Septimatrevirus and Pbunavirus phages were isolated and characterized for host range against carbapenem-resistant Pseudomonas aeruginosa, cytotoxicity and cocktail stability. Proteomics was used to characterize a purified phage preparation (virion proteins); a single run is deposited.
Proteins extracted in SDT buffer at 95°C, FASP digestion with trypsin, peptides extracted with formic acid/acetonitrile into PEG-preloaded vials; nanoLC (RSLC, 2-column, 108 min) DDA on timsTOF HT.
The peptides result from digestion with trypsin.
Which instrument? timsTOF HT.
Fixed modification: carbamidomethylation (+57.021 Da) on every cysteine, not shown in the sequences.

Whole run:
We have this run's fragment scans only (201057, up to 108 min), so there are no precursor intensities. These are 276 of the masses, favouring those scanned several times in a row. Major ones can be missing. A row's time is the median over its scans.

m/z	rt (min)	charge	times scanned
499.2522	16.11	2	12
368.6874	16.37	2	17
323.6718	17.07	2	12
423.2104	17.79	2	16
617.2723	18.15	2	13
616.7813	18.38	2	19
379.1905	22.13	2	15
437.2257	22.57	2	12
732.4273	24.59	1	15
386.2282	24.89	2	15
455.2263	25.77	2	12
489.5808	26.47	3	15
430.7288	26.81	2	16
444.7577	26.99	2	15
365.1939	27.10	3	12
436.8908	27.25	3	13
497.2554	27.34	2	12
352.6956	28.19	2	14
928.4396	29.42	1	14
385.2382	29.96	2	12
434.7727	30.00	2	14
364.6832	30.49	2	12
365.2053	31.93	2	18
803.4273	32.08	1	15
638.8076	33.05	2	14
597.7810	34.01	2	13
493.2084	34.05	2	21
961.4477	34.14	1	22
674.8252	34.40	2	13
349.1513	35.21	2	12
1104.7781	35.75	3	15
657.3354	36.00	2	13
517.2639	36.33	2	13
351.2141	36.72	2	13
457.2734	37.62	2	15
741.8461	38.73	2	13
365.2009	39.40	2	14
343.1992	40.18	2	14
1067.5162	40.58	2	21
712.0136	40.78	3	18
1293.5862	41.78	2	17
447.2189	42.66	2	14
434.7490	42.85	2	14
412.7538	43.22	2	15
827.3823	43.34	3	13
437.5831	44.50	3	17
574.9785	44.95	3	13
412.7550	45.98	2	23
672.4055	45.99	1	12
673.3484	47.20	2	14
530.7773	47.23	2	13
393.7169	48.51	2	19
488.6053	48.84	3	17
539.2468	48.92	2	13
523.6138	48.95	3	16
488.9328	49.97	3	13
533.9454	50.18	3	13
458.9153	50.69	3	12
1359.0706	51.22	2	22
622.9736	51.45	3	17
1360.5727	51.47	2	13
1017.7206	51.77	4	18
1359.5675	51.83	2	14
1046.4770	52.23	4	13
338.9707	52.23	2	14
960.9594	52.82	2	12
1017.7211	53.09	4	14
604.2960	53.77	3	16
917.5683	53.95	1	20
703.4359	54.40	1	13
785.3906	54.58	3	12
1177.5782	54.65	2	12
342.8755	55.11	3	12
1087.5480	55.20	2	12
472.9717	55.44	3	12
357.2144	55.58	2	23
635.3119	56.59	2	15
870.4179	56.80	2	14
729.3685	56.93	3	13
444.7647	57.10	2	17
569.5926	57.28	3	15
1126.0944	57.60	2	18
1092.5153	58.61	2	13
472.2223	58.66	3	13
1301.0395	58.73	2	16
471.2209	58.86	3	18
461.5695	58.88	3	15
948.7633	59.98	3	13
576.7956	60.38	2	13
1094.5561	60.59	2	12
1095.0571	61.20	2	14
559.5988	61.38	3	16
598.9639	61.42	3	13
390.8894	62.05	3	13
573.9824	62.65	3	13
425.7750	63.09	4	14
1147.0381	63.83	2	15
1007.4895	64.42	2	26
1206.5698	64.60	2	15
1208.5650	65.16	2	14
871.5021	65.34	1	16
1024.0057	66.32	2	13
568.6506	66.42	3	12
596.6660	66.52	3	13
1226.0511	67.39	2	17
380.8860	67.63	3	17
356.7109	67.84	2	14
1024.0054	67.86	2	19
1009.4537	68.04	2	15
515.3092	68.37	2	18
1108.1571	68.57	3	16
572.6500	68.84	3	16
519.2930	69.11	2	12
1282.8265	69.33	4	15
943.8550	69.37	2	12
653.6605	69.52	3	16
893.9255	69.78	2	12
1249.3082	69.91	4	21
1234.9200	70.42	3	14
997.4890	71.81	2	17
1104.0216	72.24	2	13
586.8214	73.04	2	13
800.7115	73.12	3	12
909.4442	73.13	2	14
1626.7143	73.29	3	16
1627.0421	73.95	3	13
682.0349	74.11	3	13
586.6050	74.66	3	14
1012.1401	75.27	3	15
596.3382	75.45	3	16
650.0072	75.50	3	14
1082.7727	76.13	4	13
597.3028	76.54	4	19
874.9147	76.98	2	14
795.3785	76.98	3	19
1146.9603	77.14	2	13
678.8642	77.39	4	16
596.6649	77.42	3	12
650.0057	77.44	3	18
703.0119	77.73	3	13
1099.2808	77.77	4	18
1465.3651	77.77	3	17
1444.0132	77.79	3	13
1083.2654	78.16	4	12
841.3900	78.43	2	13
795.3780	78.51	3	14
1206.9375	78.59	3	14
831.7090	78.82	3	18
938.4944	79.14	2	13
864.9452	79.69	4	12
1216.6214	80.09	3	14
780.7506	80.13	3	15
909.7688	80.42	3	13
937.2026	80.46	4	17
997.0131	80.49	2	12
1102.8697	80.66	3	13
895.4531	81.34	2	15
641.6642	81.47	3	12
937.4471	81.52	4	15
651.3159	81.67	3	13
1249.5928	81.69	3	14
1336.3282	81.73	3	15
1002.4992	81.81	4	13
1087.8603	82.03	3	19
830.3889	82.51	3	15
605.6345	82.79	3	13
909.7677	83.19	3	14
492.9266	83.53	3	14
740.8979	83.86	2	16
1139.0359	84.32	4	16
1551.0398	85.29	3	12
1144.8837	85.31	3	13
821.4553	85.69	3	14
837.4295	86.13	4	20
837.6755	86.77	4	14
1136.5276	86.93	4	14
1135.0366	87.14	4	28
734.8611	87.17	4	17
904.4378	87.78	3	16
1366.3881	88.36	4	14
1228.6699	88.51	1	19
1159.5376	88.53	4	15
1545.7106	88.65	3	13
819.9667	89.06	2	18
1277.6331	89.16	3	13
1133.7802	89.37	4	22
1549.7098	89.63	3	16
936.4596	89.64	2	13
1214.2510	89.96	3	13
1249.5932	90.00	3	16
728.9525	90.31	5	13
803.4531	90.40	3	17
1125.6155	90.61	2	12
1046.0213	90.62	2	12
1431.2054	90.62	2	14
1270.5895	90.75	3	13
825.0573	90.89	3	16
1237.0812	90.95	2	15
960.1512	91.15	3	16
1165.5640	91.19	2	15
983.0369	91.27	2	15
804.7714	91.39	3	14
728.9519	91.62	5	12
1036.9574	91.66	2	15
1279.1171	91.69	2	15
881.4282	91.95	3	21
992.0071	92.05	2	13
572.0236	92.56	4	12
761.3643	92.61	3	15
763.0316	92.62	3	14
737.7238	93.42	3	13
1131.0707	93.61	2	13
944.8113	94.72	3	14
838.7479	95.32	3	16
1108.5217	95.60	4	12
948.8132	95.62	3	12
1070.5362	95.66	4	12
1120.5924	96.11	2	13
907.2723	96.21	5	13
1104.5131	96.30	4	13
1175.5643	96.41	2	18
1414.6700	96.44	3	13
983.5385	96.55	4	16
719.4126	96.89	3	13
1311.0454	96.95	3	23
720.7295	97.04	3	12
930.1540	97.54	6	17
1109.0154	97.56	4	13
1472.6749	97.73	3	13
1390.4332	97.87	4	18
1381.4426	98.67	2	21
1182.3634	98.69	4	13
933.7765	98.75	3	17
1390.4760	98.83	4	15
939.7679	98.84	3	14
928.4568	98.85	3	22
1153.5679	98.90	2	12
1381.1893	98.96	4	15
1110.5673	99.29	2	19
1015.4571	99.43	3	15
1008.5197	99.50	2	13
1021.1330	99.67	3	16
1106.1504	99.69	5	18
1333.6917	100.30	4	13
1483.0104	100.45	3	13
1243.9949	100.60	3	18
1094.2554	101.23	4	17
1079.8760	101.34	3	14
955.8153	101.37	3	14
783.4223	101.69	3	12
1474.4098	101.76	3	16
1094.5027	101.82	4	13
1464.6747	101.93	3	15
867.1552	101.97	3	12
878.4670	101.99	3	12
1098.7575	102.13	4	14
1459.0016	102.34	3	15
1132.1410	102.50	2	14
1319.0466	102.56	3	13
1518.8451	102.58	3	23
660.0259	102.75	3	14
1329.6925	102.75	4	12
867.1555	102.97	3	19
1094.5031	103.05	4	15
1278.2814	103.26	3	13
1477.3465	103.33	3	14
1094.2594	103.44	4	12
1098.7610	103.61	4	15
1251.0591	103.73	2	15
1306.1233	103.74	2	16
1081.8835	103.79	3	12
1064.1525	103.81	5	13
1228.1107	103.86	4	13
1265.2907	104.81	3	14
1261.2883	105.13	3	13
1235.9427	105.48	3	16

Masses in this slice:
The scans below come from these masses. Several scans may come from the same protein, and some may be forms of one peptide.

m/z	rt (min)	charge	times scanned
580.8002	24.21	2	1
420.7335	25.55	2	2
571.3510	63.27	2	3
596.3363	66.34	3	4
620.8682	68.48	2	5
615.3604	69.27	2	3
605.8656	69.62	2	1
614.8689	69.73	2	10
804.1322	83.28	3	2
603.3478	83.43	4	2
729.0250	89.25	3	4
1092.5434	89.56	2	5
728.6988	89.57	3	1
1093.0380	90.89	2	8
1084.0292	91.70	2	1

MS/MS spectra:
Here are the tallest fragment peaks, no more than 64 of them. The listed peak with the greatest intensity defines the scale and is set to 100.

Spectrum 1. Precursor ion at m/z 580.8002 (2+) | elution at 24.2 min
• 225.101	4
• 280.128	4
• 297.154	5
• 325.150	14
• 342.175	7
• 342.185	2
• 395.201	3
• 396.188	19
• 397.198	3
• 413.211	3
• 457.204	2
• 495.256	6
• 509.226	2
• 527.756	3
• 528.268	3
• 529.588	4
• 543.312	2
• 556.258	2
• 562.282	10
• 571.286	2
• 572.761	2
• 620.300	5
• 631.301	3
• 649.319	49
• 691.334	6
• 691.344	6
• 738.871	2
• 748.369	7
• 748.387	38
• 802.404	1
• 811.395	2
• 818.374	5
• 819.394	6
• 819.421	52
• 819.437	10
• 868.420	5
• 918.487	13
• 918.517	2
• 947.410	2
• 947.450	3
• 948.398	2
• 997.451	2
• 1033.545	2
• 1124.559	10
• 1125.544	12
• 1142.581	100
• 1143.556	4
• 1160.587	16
Ions assigned: b2-H2O+ (225.10), b3-NH3+ (325.15), b3+ (342.18), b4-H2O+ (395.20), b4-NH3+ (396.19), b4+ (413.21), b5-NH3+ (495.26), y5+ (562.28), y6-H2O+ (631.30), y6+ (649.32), y7+ (748.39), y8-NH3+ (802.40), y8+ (819.42), b9-H2O+ (868.42), y9+ (918.49), b10-NH3+ (997.45), parent+ (1160.59)
Interpretation: QNVAVSGTEQK
Confidence in the match: 99%

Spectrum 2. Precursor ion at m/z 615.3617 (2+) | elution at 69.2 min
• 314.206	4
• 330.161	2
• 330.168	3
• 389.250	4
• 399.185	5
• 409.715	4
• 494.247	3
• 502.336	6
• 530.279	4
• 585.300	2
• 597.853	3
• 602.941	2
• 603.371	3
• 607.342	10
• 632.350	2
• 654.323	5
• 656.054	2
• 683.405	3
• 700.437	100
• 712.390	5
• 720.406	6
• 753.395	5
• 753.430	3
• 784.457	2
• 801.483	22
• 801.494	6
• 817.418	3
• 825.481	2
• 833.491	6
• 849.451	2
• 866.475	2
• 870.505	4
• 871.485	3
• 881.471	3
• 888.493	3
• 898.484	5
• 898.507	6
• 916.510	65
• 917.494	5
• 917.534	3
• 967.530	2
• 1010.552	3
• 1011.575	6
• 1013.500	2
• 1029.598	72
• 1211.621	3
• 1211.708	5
Ions assigned: b3+ (314.21), int(LN[Deamidated]T) (330.17), y3+ (389.25), y4+ (502.34), b5+ (530.28), y6-NH3+ (683.41), y6+ (700.44), y7-NH3+ (784.46), y7+ (801.48), y8-H2O+ (898.51), y8+ (916.51), y9-H2O+ (1011.58), y9+ (1029.60)
Interpretation: SILN[Deamidated]TPTLTIR
Confidence in the match: 99%
Source protein: Tail fiber protein (A0A6M4BD05, Pseudomonas phage Epa15)

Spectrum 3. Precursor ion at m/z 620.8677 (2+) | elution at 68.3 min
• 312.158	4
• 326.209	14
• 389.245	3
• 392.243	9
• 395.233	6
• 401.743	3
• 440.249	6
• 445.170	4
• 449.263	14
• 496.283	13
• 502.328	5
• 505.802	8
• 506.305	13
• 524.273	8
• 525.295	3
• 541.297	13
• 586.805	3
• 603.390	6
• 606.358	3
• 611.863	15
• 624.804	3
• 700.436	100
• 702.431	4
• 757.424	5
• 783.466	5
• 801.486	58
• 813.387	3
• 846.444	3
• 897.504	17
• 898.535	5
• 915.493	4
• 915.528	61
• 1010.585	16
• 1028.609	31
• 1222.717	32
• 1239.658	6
Ions assigned: b3+ (326.21), y3+ (389.25), y7-H2O++ (392.24), b4+ (440.25), y8-H2O++ (449.26), y4+ (502.33), y9-H2O++ (505.80), y9-NH3++ (506.31), b5-NH3+ (524.27), b5+ (541.30), y5+ (603.39), parent-H2O++ (611.86), y6+ (700.44), y7-H2O+ (783.47), y7+ (801.49), y8-H2O+ (897.50), y8+ (915.53), y9-H2O+ (1010.59), y9+ (1028.61)
Interpretation: [Formyl]-AILNTPTLTIR
Confidence in the match: 85%
Source protein: a variant or close relative of Tail fiber protein (A0A6M4BD05, Pseudomonas phage Epa15)

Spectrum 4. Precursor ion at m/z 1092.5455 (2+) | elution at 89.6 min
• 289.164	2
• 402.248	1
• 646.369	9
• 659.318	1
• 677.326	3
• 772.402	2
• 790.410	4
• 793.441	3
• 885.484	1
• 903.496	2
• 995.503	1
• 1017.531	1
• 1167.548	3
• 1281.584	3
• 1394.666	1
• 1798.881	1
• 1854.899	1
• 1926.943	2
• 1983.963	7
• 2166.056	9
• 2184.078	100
Ions assigned: y2+ (289.16), y3+ (402.25), y5+ (646.37), b7-H2O+ (659.32), b7+ (677.33), b8-H2O+ (772.40), b8+ (790.41), y6+ (793.44), b9-H2O+ (885.48), b9+ (903.50), y8+ (995.50), b10+ (1017.53), y10+ (1167.55), y11+ (1281.58), y12+ (1394.67), y15+ (1798.88), y17+ (1926.94), y18+ (1983.96), parent+ (2184.08)
Interpretation: SIGAGYQILNGDSDFPFLNR
Confidence in the match: 99%

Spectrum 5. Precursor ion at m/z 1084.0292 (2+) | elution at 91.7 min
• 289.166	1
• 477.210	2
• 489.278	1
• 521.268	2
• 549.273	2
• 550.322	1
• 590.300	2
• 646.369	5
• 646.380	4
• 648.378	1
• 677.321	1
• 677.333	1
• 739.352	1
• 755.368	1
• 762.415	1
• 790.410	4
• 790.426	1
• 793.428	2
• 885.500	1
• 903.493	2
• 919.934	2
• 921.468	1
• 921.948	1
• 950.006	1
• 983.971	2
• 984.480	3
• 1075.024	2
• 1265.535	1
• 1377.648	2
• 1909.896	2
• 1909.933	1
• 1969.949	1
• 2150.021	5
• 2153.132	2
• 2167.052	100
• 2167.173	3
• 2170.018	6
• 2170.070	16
Against scan 4, the neutral mass is about 17.03 Da lighter. The peaks in common include scan 4's b7+, b8+, b9+, y2+, y5+ and y6+. Shifted by that mass: scan 4's y12+ to 1377.65, y17+ to 1909.90.
Ions assigned: y2+ (289.17), a6+ (521.27), b6+ (549.27), y5+ (646.37), b7+ (677.32), a8+ (762.42), b8+ (790.41), y6+ (793.43), b9-H2O+ (885.50), b9+ (903.49), y16++ (919.93), y18++ (983.97), y18++ 13C (984.48), parent-H2O++ (1075.02), y12+ (1377.65), y17+ (1909.90), parent+ (2167.05)
Interpretation: SIGAGYQILN[Ammonia-loss]GDSDFPFLNR
Confidence in the match: 70%

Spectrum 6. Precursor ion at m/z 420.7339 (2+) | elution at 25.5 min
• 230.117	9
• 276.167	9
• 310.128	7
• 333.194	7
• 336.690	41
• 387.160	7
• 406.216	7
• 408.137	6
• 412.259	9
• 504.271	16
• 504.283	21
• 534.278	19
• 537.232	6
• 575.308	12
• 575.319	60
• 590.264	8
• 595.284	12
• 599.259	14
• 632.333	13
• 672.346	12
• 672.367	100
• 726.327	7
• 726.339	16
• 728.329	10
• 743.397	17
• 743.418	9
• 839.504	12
Ions assigned: y2+ (276.17), y6++ (336.69), y4+ (504.28), y5+ (575.32), y6+ (672.37), y7+ (743.40)
Interpretation: PAPAVETR
Confidence in the match: 99%

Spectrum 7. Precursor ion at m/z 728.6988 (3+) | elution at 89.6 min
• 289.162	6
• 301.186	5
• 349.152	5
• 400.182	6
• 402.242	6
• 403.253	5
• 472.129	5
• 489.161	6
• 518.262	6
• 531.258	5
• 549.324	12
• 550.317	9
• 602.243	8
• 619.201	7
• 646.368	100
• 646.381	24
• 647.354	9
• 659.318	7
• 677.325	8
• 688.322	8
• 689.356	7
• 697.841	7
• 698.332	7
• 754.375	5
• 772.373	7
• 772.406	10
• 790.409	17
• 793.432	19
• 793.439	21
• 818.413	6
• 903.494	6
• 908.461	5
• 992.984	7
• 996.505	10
The same neutral mass as scan 4, at another charge and at about the same time. Shared peaks include scan 4's b7+, b8+, b9+, y2+, y3+, y5+ and y6+.
Ions assigned: y2+ (289.16), int(GYQ) (349.15), int(LNGD) (400.18), y3+ (402.24), b6-H2O+ (531.26), y5+ (646.37), b7-H2O+ (659.32), b7+ (677.33), y12++ (697.84), y13++ (754.38), b8-H2O+ (772.41), b8+ (790.41), y6+ (793.44), y14++ (818.41), b9+ (903.49), y7+ (908.46)
Interpretation: SIGAGYQILNGDSDFPFLNR
Confidence in the match: 99%

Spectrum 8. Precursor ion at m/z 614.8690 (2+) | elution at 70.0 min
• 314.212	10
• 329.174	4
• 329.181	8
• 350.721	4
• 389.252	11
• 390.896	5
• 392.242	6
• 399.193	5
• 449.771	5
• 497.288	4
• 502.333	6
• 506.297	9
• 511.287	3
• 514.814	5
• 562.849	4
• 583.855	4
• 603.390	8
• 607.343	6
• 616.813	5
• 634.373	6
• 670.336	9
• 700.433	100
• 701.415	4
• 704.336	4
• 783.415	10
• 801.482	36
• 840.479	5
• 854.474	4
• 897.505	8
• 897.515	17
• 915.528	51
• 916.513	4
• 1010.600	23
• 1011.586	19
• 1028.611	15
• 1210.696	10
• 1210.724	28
Compared with scan 2, the neutral mass is about 0.99 Da lighter. The peaks in common include scan 2's b3+, y3+, y4+, y6+ and y7+. Shifted by that mass: scan 2's y8+ to 915.53, y9+ to 1028.61.
Ions assigned: b3+ (314.21), int(LNT) (329.18), y6++ (350.72), y3+ (389.25), y7-H2O++ (392.24), y4+ (502.33), y9-NH3++ (506.30), b5-H2O+ (511.29), y9++ (514.81), y5+ (603.39), y6+ (700.43), y7+ (801.48), b8+ (840.48), y8-H2O+ (897.52), y8+ (915.53), y9-H2O+ (1010.60), y9-NH3+ (1011.59), y9+ (1028.61)
Interpretation: SILNTPTLTIR
Confidence in the match: 99%
Source protein: Tail fiber protein (A0A6M4BD05, Pseudomonas phage Epa15)

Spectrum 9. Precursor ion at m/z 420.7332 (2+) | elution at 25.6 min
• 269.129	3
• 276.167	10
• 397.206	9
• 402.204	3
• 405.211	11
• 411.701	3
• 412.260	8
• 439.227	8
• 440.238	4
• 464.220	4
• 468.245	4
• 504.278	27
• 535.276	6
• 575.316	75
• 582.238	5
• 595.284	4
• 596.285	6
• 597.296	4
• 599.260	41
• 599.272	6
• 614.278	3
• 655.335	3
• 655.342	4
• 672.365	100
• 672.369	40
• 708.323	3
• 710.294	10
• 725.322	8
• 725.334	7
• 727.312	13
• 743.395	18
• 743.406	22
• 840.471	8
Same precursor as scan 6 and at about the same time. Shared peaks include scan 6's y2+, y4+, y5+, y6+ and y7+.
Ions assigned: y2+ (276.17), int(PAVE) (397.21), y3+ (405.21), y4+ (504.28), y5+ (575.32), y6-NH3+ (655.34), y6+ (672.37), y7+ (743.41)
Interpretation: PAPAVETR
Confidence in the match: 99%

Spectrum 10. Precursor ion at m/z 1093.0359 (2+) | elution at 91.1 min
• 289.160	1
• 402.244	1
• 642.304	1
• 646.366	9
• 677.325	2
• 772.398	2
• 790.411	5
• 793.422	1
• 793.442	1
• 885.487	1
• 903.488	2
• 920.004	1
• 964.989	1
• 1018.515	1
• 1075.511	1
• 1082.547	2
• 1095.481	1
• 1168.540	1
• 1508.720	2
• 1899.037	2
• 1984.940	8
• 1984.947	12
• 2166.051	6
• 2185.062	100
Relative to scan 4, this peptide measures about 0.98 Da heavier. The peaks in common include scan 4's b7+, b8+, b9+, y2+, y3+, y5+ and y6+. Shifted by that mass: that scan's b10+ to 1018.52, y18+ to 1984.94.
Ions assigned: y2+ (289.16), y3+ (402.24), y5+ (646.37), b7+ (677.33), b8-H2O+ (772.40), b8+ (790.41), y6+ (793.44), b9-H2O+ (885.49), b9+ (903.49), b10+ (1018.52), y13+ (1508.72), y18+ (1984.94), parent+ (2185.06)
Interpretation: SIGAGYQILN[Deamidated]GDSDFPFLNR
Confidence in the match: 80%

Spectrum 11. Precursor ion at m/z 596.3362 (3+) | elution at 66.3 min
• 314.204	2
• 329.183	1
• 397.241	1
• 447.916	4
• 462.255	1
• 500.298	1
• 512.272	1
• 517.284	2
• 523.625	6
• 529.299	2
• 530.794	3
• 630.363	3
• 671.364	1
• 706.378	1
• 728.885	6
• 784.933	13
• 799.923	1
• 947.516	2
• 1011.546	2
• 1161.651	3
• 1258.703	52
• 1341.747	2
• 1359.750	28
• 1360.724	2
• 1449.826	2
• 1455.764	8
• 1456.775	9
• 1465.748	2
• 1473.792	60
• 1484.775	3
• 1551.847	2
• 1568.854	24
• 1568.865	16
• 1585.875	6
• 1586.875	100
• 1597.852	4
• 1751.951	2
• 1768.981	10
Against scan 2, this peptide measures about 557.28 Da heavier. The peaks in common include scan 2's b3+. Shifted by that mass: that scan's y8+ to 1473.79 (y13+ here), y9+ to 1586.88 (y14+ here).
Ions assigned: b3+ (314.20), int(LNT) (329.18), y4+ (462.26), b5-NH3+ (512.27), b5+ (529.30), y12-H2O++ (671.36), y13-NH3++ (728.89), y14-H2O++ (784.93), y8+ (947.52), y10+ (1161.65), y11+ (1258.70), y12-H2O+ (1341.75), y12+ (1359.75), y13-H2O+ (1455.76), y13-NH3+ (1456.78), y13+ (1473.79), y14-H2O+ (1568.87), y14+ (1586.88)
Interpretation: SILNTPTLTIRN[Deamidated]DVTK
Confidence in the match: 95%
Source protein: Tail fiber protein (A0A6M4BD05, Pseudomonas phage Epa15)

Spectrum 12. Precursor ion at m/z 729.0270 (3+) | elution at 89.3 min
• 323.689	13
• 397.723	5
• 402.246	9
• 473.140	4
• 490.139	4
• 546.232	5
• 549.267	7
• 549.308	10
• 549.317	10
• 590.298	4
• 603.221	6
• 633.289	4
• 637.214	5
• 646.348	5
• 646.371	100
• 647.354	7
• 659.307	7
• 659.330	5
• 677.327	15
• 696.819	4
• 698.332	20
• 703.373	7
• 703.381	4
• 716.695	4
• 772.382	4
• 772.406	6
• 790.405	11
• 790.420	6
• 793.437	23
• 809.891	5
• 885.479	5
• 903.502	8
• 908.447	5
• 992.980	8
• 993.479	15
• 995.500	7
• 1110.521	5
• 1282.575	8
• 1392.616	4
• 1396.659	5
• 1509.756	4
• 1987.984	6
Relative to scan 4, this peptide measures about 0.98 Da heavier. Shared peaks include that scan's b7+, b8+, b9+, y3+, y5+, y6+ and y8+. Moved by the same mass: that scan's y11+ to 1282.58.
Ions assigned: y5++ (323.69), y3+ (402.25), b6+ (549.27), y4+ (549.32), y5+ (646.37), b7-H2O+ (659.31), b7+ (677.33), y12++ (698.33), b8-H2O+ (772.41), b8+ (790.41), y6+ (793.44), y14-H2O++ (809.89), b9-H2O+ (885.48), b9+ (903.50), y18++ (992.98), y18++ 13C (993.48), y8+ (995.50), y9+ (1110.52), y11+ (1282.58), b14+ (1392.62)
Interpretation: SIGAGYQILN[Deamidated]GDSDFPFLNR
Confidence in the match: 95%

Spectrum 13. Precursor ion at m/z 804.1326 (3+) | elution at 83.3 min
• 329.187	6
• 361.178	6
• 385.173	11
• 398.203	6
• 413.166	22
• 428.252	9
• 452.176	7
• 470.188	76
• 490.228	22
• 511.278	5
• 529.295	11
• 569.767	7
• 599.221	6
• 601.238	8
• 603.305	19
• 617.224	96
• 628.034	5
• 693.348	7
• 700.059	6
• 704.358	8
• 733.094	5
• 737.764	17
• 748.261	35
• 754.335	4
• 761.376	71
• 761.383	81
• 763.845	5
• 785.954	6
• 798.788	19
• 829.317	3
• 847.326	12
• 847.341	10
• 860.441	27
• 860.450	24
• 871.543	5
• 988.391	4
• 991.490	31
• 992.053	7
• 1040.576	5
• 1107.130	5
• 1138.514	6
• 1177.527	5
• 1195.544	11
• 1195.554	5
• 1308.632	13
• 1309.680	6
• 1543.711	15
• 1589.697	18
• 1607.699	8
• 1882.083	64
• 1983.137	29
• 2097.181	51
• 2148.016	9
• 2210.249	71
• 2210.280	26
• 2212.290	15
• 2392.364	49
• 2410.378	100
Relative to scan 11, the neutral mass is about 623.39 Da heavier. Shared peaks include that scan's b5+. Shifted by that mass: scan 11's y12+ to 1983.14 (y17+ here), y13+ to 2097.18 (y18+ here), y14+ to 2210.25 (y19+ here).
Ions assigned: b4+ (428.25), b5+ (529.30), y13++ (785.95), y7+ (871.54), y18-NH3++ (1040.58), b17+ (1882.08), y17+ (1983.14), y18+ (2097.18), y19+ (2210.25), parent+ (2410.38)
Interpretation: SILNTPTLTIRN[Deamidated]DVTKLPVWK
Confidence in the match: 60%
Source protein: Tail fiber protein (A0A6M4BD05, Pseudomonas phage Epa15), if the peptide is right

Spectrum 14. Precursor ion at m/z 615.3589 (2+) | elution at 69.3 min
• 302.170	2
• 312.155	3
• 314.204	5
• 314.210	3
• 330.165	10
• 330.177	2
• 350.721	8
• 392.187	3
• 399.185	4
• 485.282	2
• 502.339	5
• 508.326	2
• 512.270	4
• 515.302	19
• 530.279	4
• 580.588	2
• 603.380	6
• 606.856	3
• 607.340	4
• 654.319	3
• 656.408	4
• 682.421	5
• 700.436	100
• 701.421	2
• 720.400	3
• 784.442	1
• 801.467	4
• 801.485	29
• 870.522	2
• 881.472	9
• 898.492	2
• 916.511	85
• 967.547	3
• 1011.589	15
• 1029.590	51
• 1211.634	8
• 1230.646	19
Same precursor as scan 2 and at about the same time. Shared peaks include that scan's b3+, b5+, y4+, y6+, y7+, y8+ and y9+.
Ions assigned: int(LN[Deamidated]T-H2O) (312.16), b3+ (314.21), int(LN[Deamidated]T) (330.17), y6++ (350.72), y4+ (502.34), b5-H2O+ (512.27), y9++ (515.30), b5+ (530.28), y5+ (603.38), parent-NH3++ (606.86), y6-H2O+ (682.42), y6+ (700.44), y7-NH3+ (784.44), y7+ (801.49), y8-H2O+ (898.49), y8+ (916.51), y9-H2O+ (1011.59), y9+ (1029.59)
Interpretation: SILN[Deamidated]TPTLTIR
Confidence in the match: 99%
Source protein: Tail fiber protein (A0A6M4BD05, Pseudomonas phage Epa15)

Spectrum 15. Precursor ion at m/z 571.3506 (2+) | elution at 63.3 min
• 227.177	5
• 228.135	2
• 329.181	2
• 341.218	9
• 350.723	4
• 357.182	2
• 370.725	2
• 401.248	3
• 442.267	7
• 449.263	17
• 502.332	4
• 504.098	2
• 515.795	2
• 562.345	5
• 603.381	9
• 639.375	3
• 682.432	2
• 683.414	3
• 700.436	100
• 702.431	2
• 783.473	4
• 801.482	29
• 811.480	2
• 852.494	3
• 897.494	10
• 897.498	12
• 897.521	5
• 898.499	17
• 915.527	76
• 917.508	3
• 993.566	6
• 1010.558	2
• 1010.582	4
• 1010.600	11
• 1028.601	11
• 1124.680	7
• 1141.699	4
Against scan 8, this peptide measures about 87.04 Da lighter. The peaks in common include that scan's y4+, y5+, y6+, y6++, y7+, y8+ and y9+. Moved by the same mass: scan 8's b3+ to 227.18 (b2+ here).
Ions assigned: b2+ (227.18), int(LN) (228.14), int(LNT) (329.18), b3+ (341.22), y6++ (350.72), y7++ (401.25), b4+ (442.27), y8-H2O++ (449.26), y4+ (502.33), parent-H2O++ (562.35), y5+ (603.38), y6-H2O+ (682.43), y6-NH3+ (683.41), y6+ (700.44), y7-H2O+ (783.47), y7+ (801.48), y8-H2O+ (897.52), y8-NH3+ (898.50), y8+ (915.53), y9-H2O+ (1010.60), y9+ (1028.60), parent+ (1141.70)
Interpretation: ILNTPTLTIR
Confidence in the match: 99%
Source protein: Tail fiber protein (A0A6M4BD05, Pseudomonas phage Epa15)

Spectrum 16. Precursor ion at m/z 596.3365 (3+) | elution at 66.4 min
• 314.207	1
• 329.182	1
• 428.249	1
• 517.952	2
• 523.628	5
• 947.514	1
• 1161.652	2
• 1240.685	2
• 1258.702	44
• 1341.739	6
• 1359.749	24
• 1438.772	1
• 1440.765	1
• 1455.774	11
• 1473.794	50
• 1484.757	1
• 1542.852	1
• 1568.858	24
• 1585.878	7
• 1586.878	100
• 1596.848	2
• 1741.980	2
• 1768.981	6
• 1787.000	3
Same precursor as scan 11 and at about the same time. Shared peaks include that scan's b3+, y8+, y10+, y11+, y12+, y13+ and y14+.
Ions assigned: b3+ (314.21), int(LNT) (329.18), b4+ (428.25), y8+ (947.51), y10+ (1161.65), y11-H2O+ (1240.69), y11+ (1258.70), y12-H2O+ (1341.74), y12+ (1359.75), b13+ (1440.77), y13-H2O+ (1455.77), y13+ (1473.79), y14-H2O+ (1568.86), y14+ (1586.88), parent+ (1787.00)
Interpretation: SILNTPTLTIRN[Deamidated]DVTK
Confidence in the match: 80%
Source protein: Tail fiber protein (A0A6M4BD05, Pseudomonas phage Epa15), if the peptide is right

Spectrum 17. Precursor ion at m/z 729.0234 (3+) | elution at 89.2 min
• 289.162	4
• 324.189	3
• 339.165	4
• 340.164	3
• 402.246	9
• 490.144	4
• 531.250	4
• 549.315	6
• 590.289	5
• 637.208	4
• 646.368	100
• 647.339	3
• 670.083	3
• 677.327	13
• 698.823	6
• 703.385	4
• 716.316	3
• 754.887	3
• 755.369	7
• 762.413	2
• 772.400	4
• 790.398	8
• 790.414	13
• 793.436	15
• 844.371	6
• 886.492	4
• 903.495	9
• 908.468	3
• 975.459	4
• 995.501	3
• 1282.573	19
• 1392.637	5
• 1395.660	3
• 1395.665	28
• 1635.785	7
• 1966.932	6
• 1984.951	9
Same precursor as scan 12 and at about the same time. Shared peaks include that scan's b9+, b14+, y3+, y4+, y5+, y6+, y8+ and y11+.
Ions assigned: y2+ (289.16), y3+ (402.25), b6-H2O+ (531.25), y4+ (549.32), y5+ (646.37), b7+ (677.33), a8+ (762.41), b8-H2O+ (772.40), b8+ (790.41), y6+ (793.44), b9+ (903.50), y7+ (908.47), y8+ (995.50), y11+ (1282.57), b14+ (1392.64), y12+ (1395.66), y18-H2O+ (1966.93), y18+ (1984.95)
Interpretation: SIGAGYQILN[Deamidated]GDSDFPFLNR
Confidence in the match: 95%

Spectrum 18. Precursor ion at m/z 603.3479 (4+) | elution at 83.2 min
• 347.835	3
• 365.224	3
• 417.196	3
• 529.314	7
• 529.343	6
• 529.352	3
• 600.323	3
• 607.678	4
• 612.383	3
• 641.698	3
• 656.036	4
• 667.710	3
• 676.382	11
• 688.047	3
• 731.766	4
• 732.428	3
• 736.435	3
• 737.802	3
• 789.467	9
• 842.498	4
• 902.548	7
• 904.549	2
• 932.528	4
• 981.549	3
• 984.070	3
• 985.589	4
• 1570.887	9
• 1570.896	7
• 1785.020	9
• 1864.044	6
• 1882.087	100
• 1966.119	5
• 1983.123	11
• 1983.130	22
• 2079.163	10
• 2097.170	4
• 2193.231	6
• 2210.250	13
Against scan 11, this peptide measures about 623.38 Da heavier. Shifted by that mass: that scan's y8+ to 1570.90 (y13+ here), y10+ to 1785.02 (y15+ here), y12+ to 1983.13 (y17+ here), y13+ to 2097.17 (y18+ here), y14+ to 2210.25 (y19+ here).
Ions assigned: y4+ (529.31), y14++ (842.50), b17-H2O++ (932.53), b18-NH3++ (981.55), y13+ (1570.90), y15+ (1785.02), b17-H2O+ (1864.04), b17+ (1882.09), y17-NH3+ (1966.12), y17+ (1983.13), y18-H2O+ (2079.16), y18+ (2097.17), y19-NH3+ (2193.23), y19+ (2210.25)
Interpretation: SILNTPTLTIRN[Deamidated]DVTKLPVWK
Confidence in the match: 70%
Source protein: Tail fiber protein (A0A6M4BD05, Pseudomonas phage Epa15), if the peptide is right

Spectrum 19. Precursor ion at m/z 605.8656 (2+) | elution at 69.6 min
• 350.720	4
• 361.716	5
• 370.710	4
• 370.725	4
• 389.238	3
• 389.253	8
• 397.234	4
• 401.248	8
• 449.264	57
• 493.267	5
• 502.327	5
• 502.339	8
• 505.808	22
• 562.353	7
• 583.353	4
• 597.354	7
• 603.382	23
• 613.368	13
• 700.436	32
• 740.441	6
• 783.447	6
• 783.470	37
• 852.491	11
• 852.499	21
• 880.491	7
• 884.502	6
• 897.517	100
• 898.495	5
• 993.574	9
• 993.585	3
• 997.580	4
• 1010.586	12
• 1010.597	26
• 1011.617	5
Relative to scan 8, this peptide measures about 18.01 Da lighter. Recurring here: scan 8's y3+, y4+, y5+, y6+ and y6++. Moved by the same mass, divided by the ion's charge: scan 8's y7+ to 783.47, y8+ to 897.52, y9+ to 1010.60, y9++ to 505.81.
Ions assigned: y6++ (350.72), y3+ (389.25), y8++ (449.26), b5-H2O+ (493.27), y4+ (502.34), y9++ (505.81), y10++ (562.35), parent-NH3++ (597.35), y5+ (603.38), y6+ (700.44), y7+ (783.47), y8-NH3+ (880.49), y8+ (897.52), y9-NH3+ (993.57), y9+ (1010.60)
Interpretation: SILNT[Dehydrated]PTLTIR
Confidence in the match: 90%
Source protein: Tail fiber protein (A0A6M4BD05, Pseudomonas phage Epa15)

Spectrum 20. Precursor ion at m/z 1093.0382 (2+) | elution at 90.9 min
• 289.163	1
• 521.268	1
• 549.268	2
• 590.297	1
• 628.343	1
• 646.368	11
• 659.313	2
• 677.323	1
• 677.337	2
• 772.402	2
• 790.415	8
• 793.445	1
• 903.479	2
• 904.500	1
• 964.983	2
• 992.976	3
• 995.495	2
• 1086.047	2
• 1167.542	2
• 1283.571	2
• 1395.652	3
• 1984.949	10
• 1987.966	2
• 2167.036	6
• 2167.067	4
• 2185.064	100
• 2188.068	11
Same neutral mass as scan 12, at another charge, but 2 min later. Shared peaks include that scan's b6+, b7+, b8+, y5+, y6+, y8+ and y18++.
Ions assigned: y2+ (289.16), b6+ (549.27), y5+ (646.37), b7-H2O+ (659.31), b7+ (677.32), b8-H2O+ (772.40), b8+ (790.42), y6+ (793.45), b9+ (903.48), y18++ (992.98), y8+ (995.50), y10+ (1167.54), y12+ (1395.65), y18+ (1984.95), parent+ (2185.06)
Interpretation: SIGAGYQILN[Deamidated]GDSDFPFLNR
Confidence in the match: 98%

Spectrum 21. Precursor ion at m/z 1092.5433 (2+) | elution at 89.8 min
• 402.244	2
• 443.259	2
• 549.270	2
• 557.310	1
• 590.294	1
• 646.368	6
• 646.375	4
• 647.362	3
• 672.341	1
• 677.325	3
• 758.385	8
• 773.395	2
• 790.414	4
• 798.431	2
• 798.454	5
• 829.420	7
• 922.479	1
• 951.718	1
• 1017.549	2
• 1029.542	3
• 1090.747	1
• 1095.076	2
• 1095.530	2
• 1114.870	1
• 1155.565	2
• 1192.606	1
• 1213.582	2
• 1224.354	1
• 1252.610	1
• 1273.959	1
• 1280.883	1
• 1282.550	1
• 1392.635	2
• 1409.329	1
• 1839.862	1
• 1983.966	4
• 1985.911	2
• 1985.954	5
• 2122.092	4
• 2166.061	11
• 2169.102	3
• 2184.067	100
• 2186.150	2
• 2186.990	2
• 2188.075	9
Same neutral mass as scan 7, in a different charge state and at about the same time. Shared peaks include that scan's b7+, b8+, y3+ and y5+.
Ions assigned: y3+ (402.24), b6+ (549.27), y5+ (646.37), b7+ (677.33), b8-NH3+ (773.40), b8+ (790.41), b10+ (1017.55), y18+ (1983.97)
Interpretation: SIGAGYQILNGDSDFPFLNR
Confidence in the match: 90%

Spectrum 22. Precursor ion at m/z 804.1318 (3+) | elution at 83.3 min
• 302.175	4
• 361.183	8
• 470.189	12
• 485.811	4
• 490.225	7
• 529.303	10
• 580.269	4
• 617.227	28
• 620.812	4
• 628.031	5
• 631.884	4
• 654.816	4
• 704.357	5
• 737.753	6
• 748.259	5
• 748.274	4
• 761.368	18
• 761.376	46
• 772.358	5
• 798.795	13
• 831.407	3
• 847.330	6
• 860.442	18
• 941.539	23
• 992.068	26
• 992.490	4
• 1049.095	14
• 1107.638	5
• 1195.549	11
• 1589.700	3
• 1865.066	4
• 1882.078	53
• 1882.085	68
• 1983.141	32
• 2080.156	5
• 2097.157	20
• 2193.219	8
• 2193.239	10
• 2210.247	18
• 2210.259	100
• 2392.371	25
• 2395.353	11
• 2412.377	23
Ions assigned: y8++ (485.81), b5+ (529.30), b9+ (941.54), y17++ (992.07), y18++ (1049.10), b17-NH3+ (1865.07), b17+ (1882.08), y16+ (1882.09), y17+ (1983.14), y18-NH3+ (2080.16), y18+ (2097.16), y19-NH3+ (2193.22), y19+ (2210.26)
Interpretation: SILNTPTLTIRN[Deamidated]DVTKLPVWK
Confidence in the match: 45%
Source protein: Tail fiber protein (A0A6M4BD05, Pseudomonas phage Epa15), if the peptide is right

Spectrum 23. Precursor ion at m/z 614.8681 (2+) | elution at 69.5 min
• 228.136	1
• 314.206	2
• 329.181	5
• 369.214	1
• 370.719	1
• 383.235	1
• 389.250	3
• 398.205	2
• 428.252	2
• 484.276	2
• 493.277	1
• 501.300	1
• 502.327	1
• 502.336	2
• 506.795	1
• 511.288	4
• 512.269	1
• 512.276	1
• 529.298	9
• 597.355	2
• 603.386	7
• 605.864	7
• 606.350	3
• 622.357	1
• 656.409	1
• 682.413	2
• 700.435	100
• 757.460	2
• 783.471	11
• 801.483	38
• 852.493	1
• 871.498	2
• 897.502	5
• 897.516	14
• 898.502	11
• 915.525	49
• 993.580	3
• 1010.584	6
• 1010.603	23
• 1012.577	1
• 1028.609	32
The same precursor as scan 8 and at about the same time. The peaks in common include scan 8's b3+, y3+, y4+, y5+, y6+, y7+, y8+ and y9+.
Ions assigned: int(LN) (228.14), b3+ (314.21), int(LNT) (329.18), y3+ (389.25), b4+ (428.25), a5+ (501.30), y4+ (502.34), b5-H2O+ (511.29), b5-NH3+ (512.27), b5+ (529.30), y5+ (603.39), parent-H2O++ (605.86), parent-NH3++ (606.35), y6+ (700.44), y7-H2O+ (783.47), y7+ (801.48), y8-H2O+ (897.52), y8-NH3+ (898.50), y8+ (915.53), y9-H2O+ (1010.60), y9+ (1028.61)
Interpretation: SILNTPTLTIR
Confidence in the match: 99%
Source protein: Tail fiber protein (A0A6M4BD05, Pseudomonas phage Epa15)

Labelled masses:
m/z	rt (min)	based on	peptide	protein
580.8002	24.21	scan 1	QNVAVSGTEQK	-
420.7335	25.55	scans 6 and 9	PAPAVETR	-
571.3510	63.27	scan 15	ILNTPTLTIR	Tail fiber protein (A0A6M4BD05)
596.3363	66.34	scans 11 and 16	SILNTPTLTIRN[Deamidated]DVTK	Tail fiber protein (A0A6M4BD05)
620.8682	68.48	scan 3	[Formyl]-AILNTPTLTIR	a variant or close relative of Tail fiber protein (A0A6M4BD05)
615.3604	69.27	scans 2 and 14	SILN[Deamidated]TPTLTIR	Tail fiber protein (A0A6M4BD05)
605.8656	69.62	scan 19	SILNT[Dehydrated]PTLTIR	Tail fiber protein (A0A6M4BD05)
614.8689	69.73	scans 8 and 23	SILNTPTLTIR	Tail fiber protein (A0A6M4BD05)
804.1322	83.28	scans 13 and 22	SILNTPTLTIRN[Deamidated]DVTKLPVWK (uncertain)	Tail fiber protein (A0A6M4BD05), if the peptide is right
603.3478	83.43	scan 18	SILNTPTLTIRN[Deamidated]DVTKLPVWK (uncertain)	Tail fiber protein (A0A6M4BD05), if the peptide is right
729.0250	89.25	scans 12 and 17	SIGAGYQILN[Deamidated]GDSDFPFLNR	-
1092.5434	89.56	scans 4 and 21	SIGAGYQILNGDSDFPFLNR	-
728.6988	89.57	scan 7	SIGAGYQILNGDSDFPFLNR	-
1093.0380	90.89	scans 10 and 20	SIGAGYQILN[Deamidated]GDSDFPFLNR	-
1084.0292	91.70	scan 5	SIGAGYQILN[Ammonia-loss]GDSDFPFLNR (uncertain)	-

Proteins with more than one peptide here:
- Scans 2, 3, 8, 11, 14, 15, 19 and 23: 4 peptides of Tail fiber protein (A0A6M4BD05, Pseudomonas phage Epa15) or of its close relatives. Scans 13, 16, 18 and 22 may belong here too.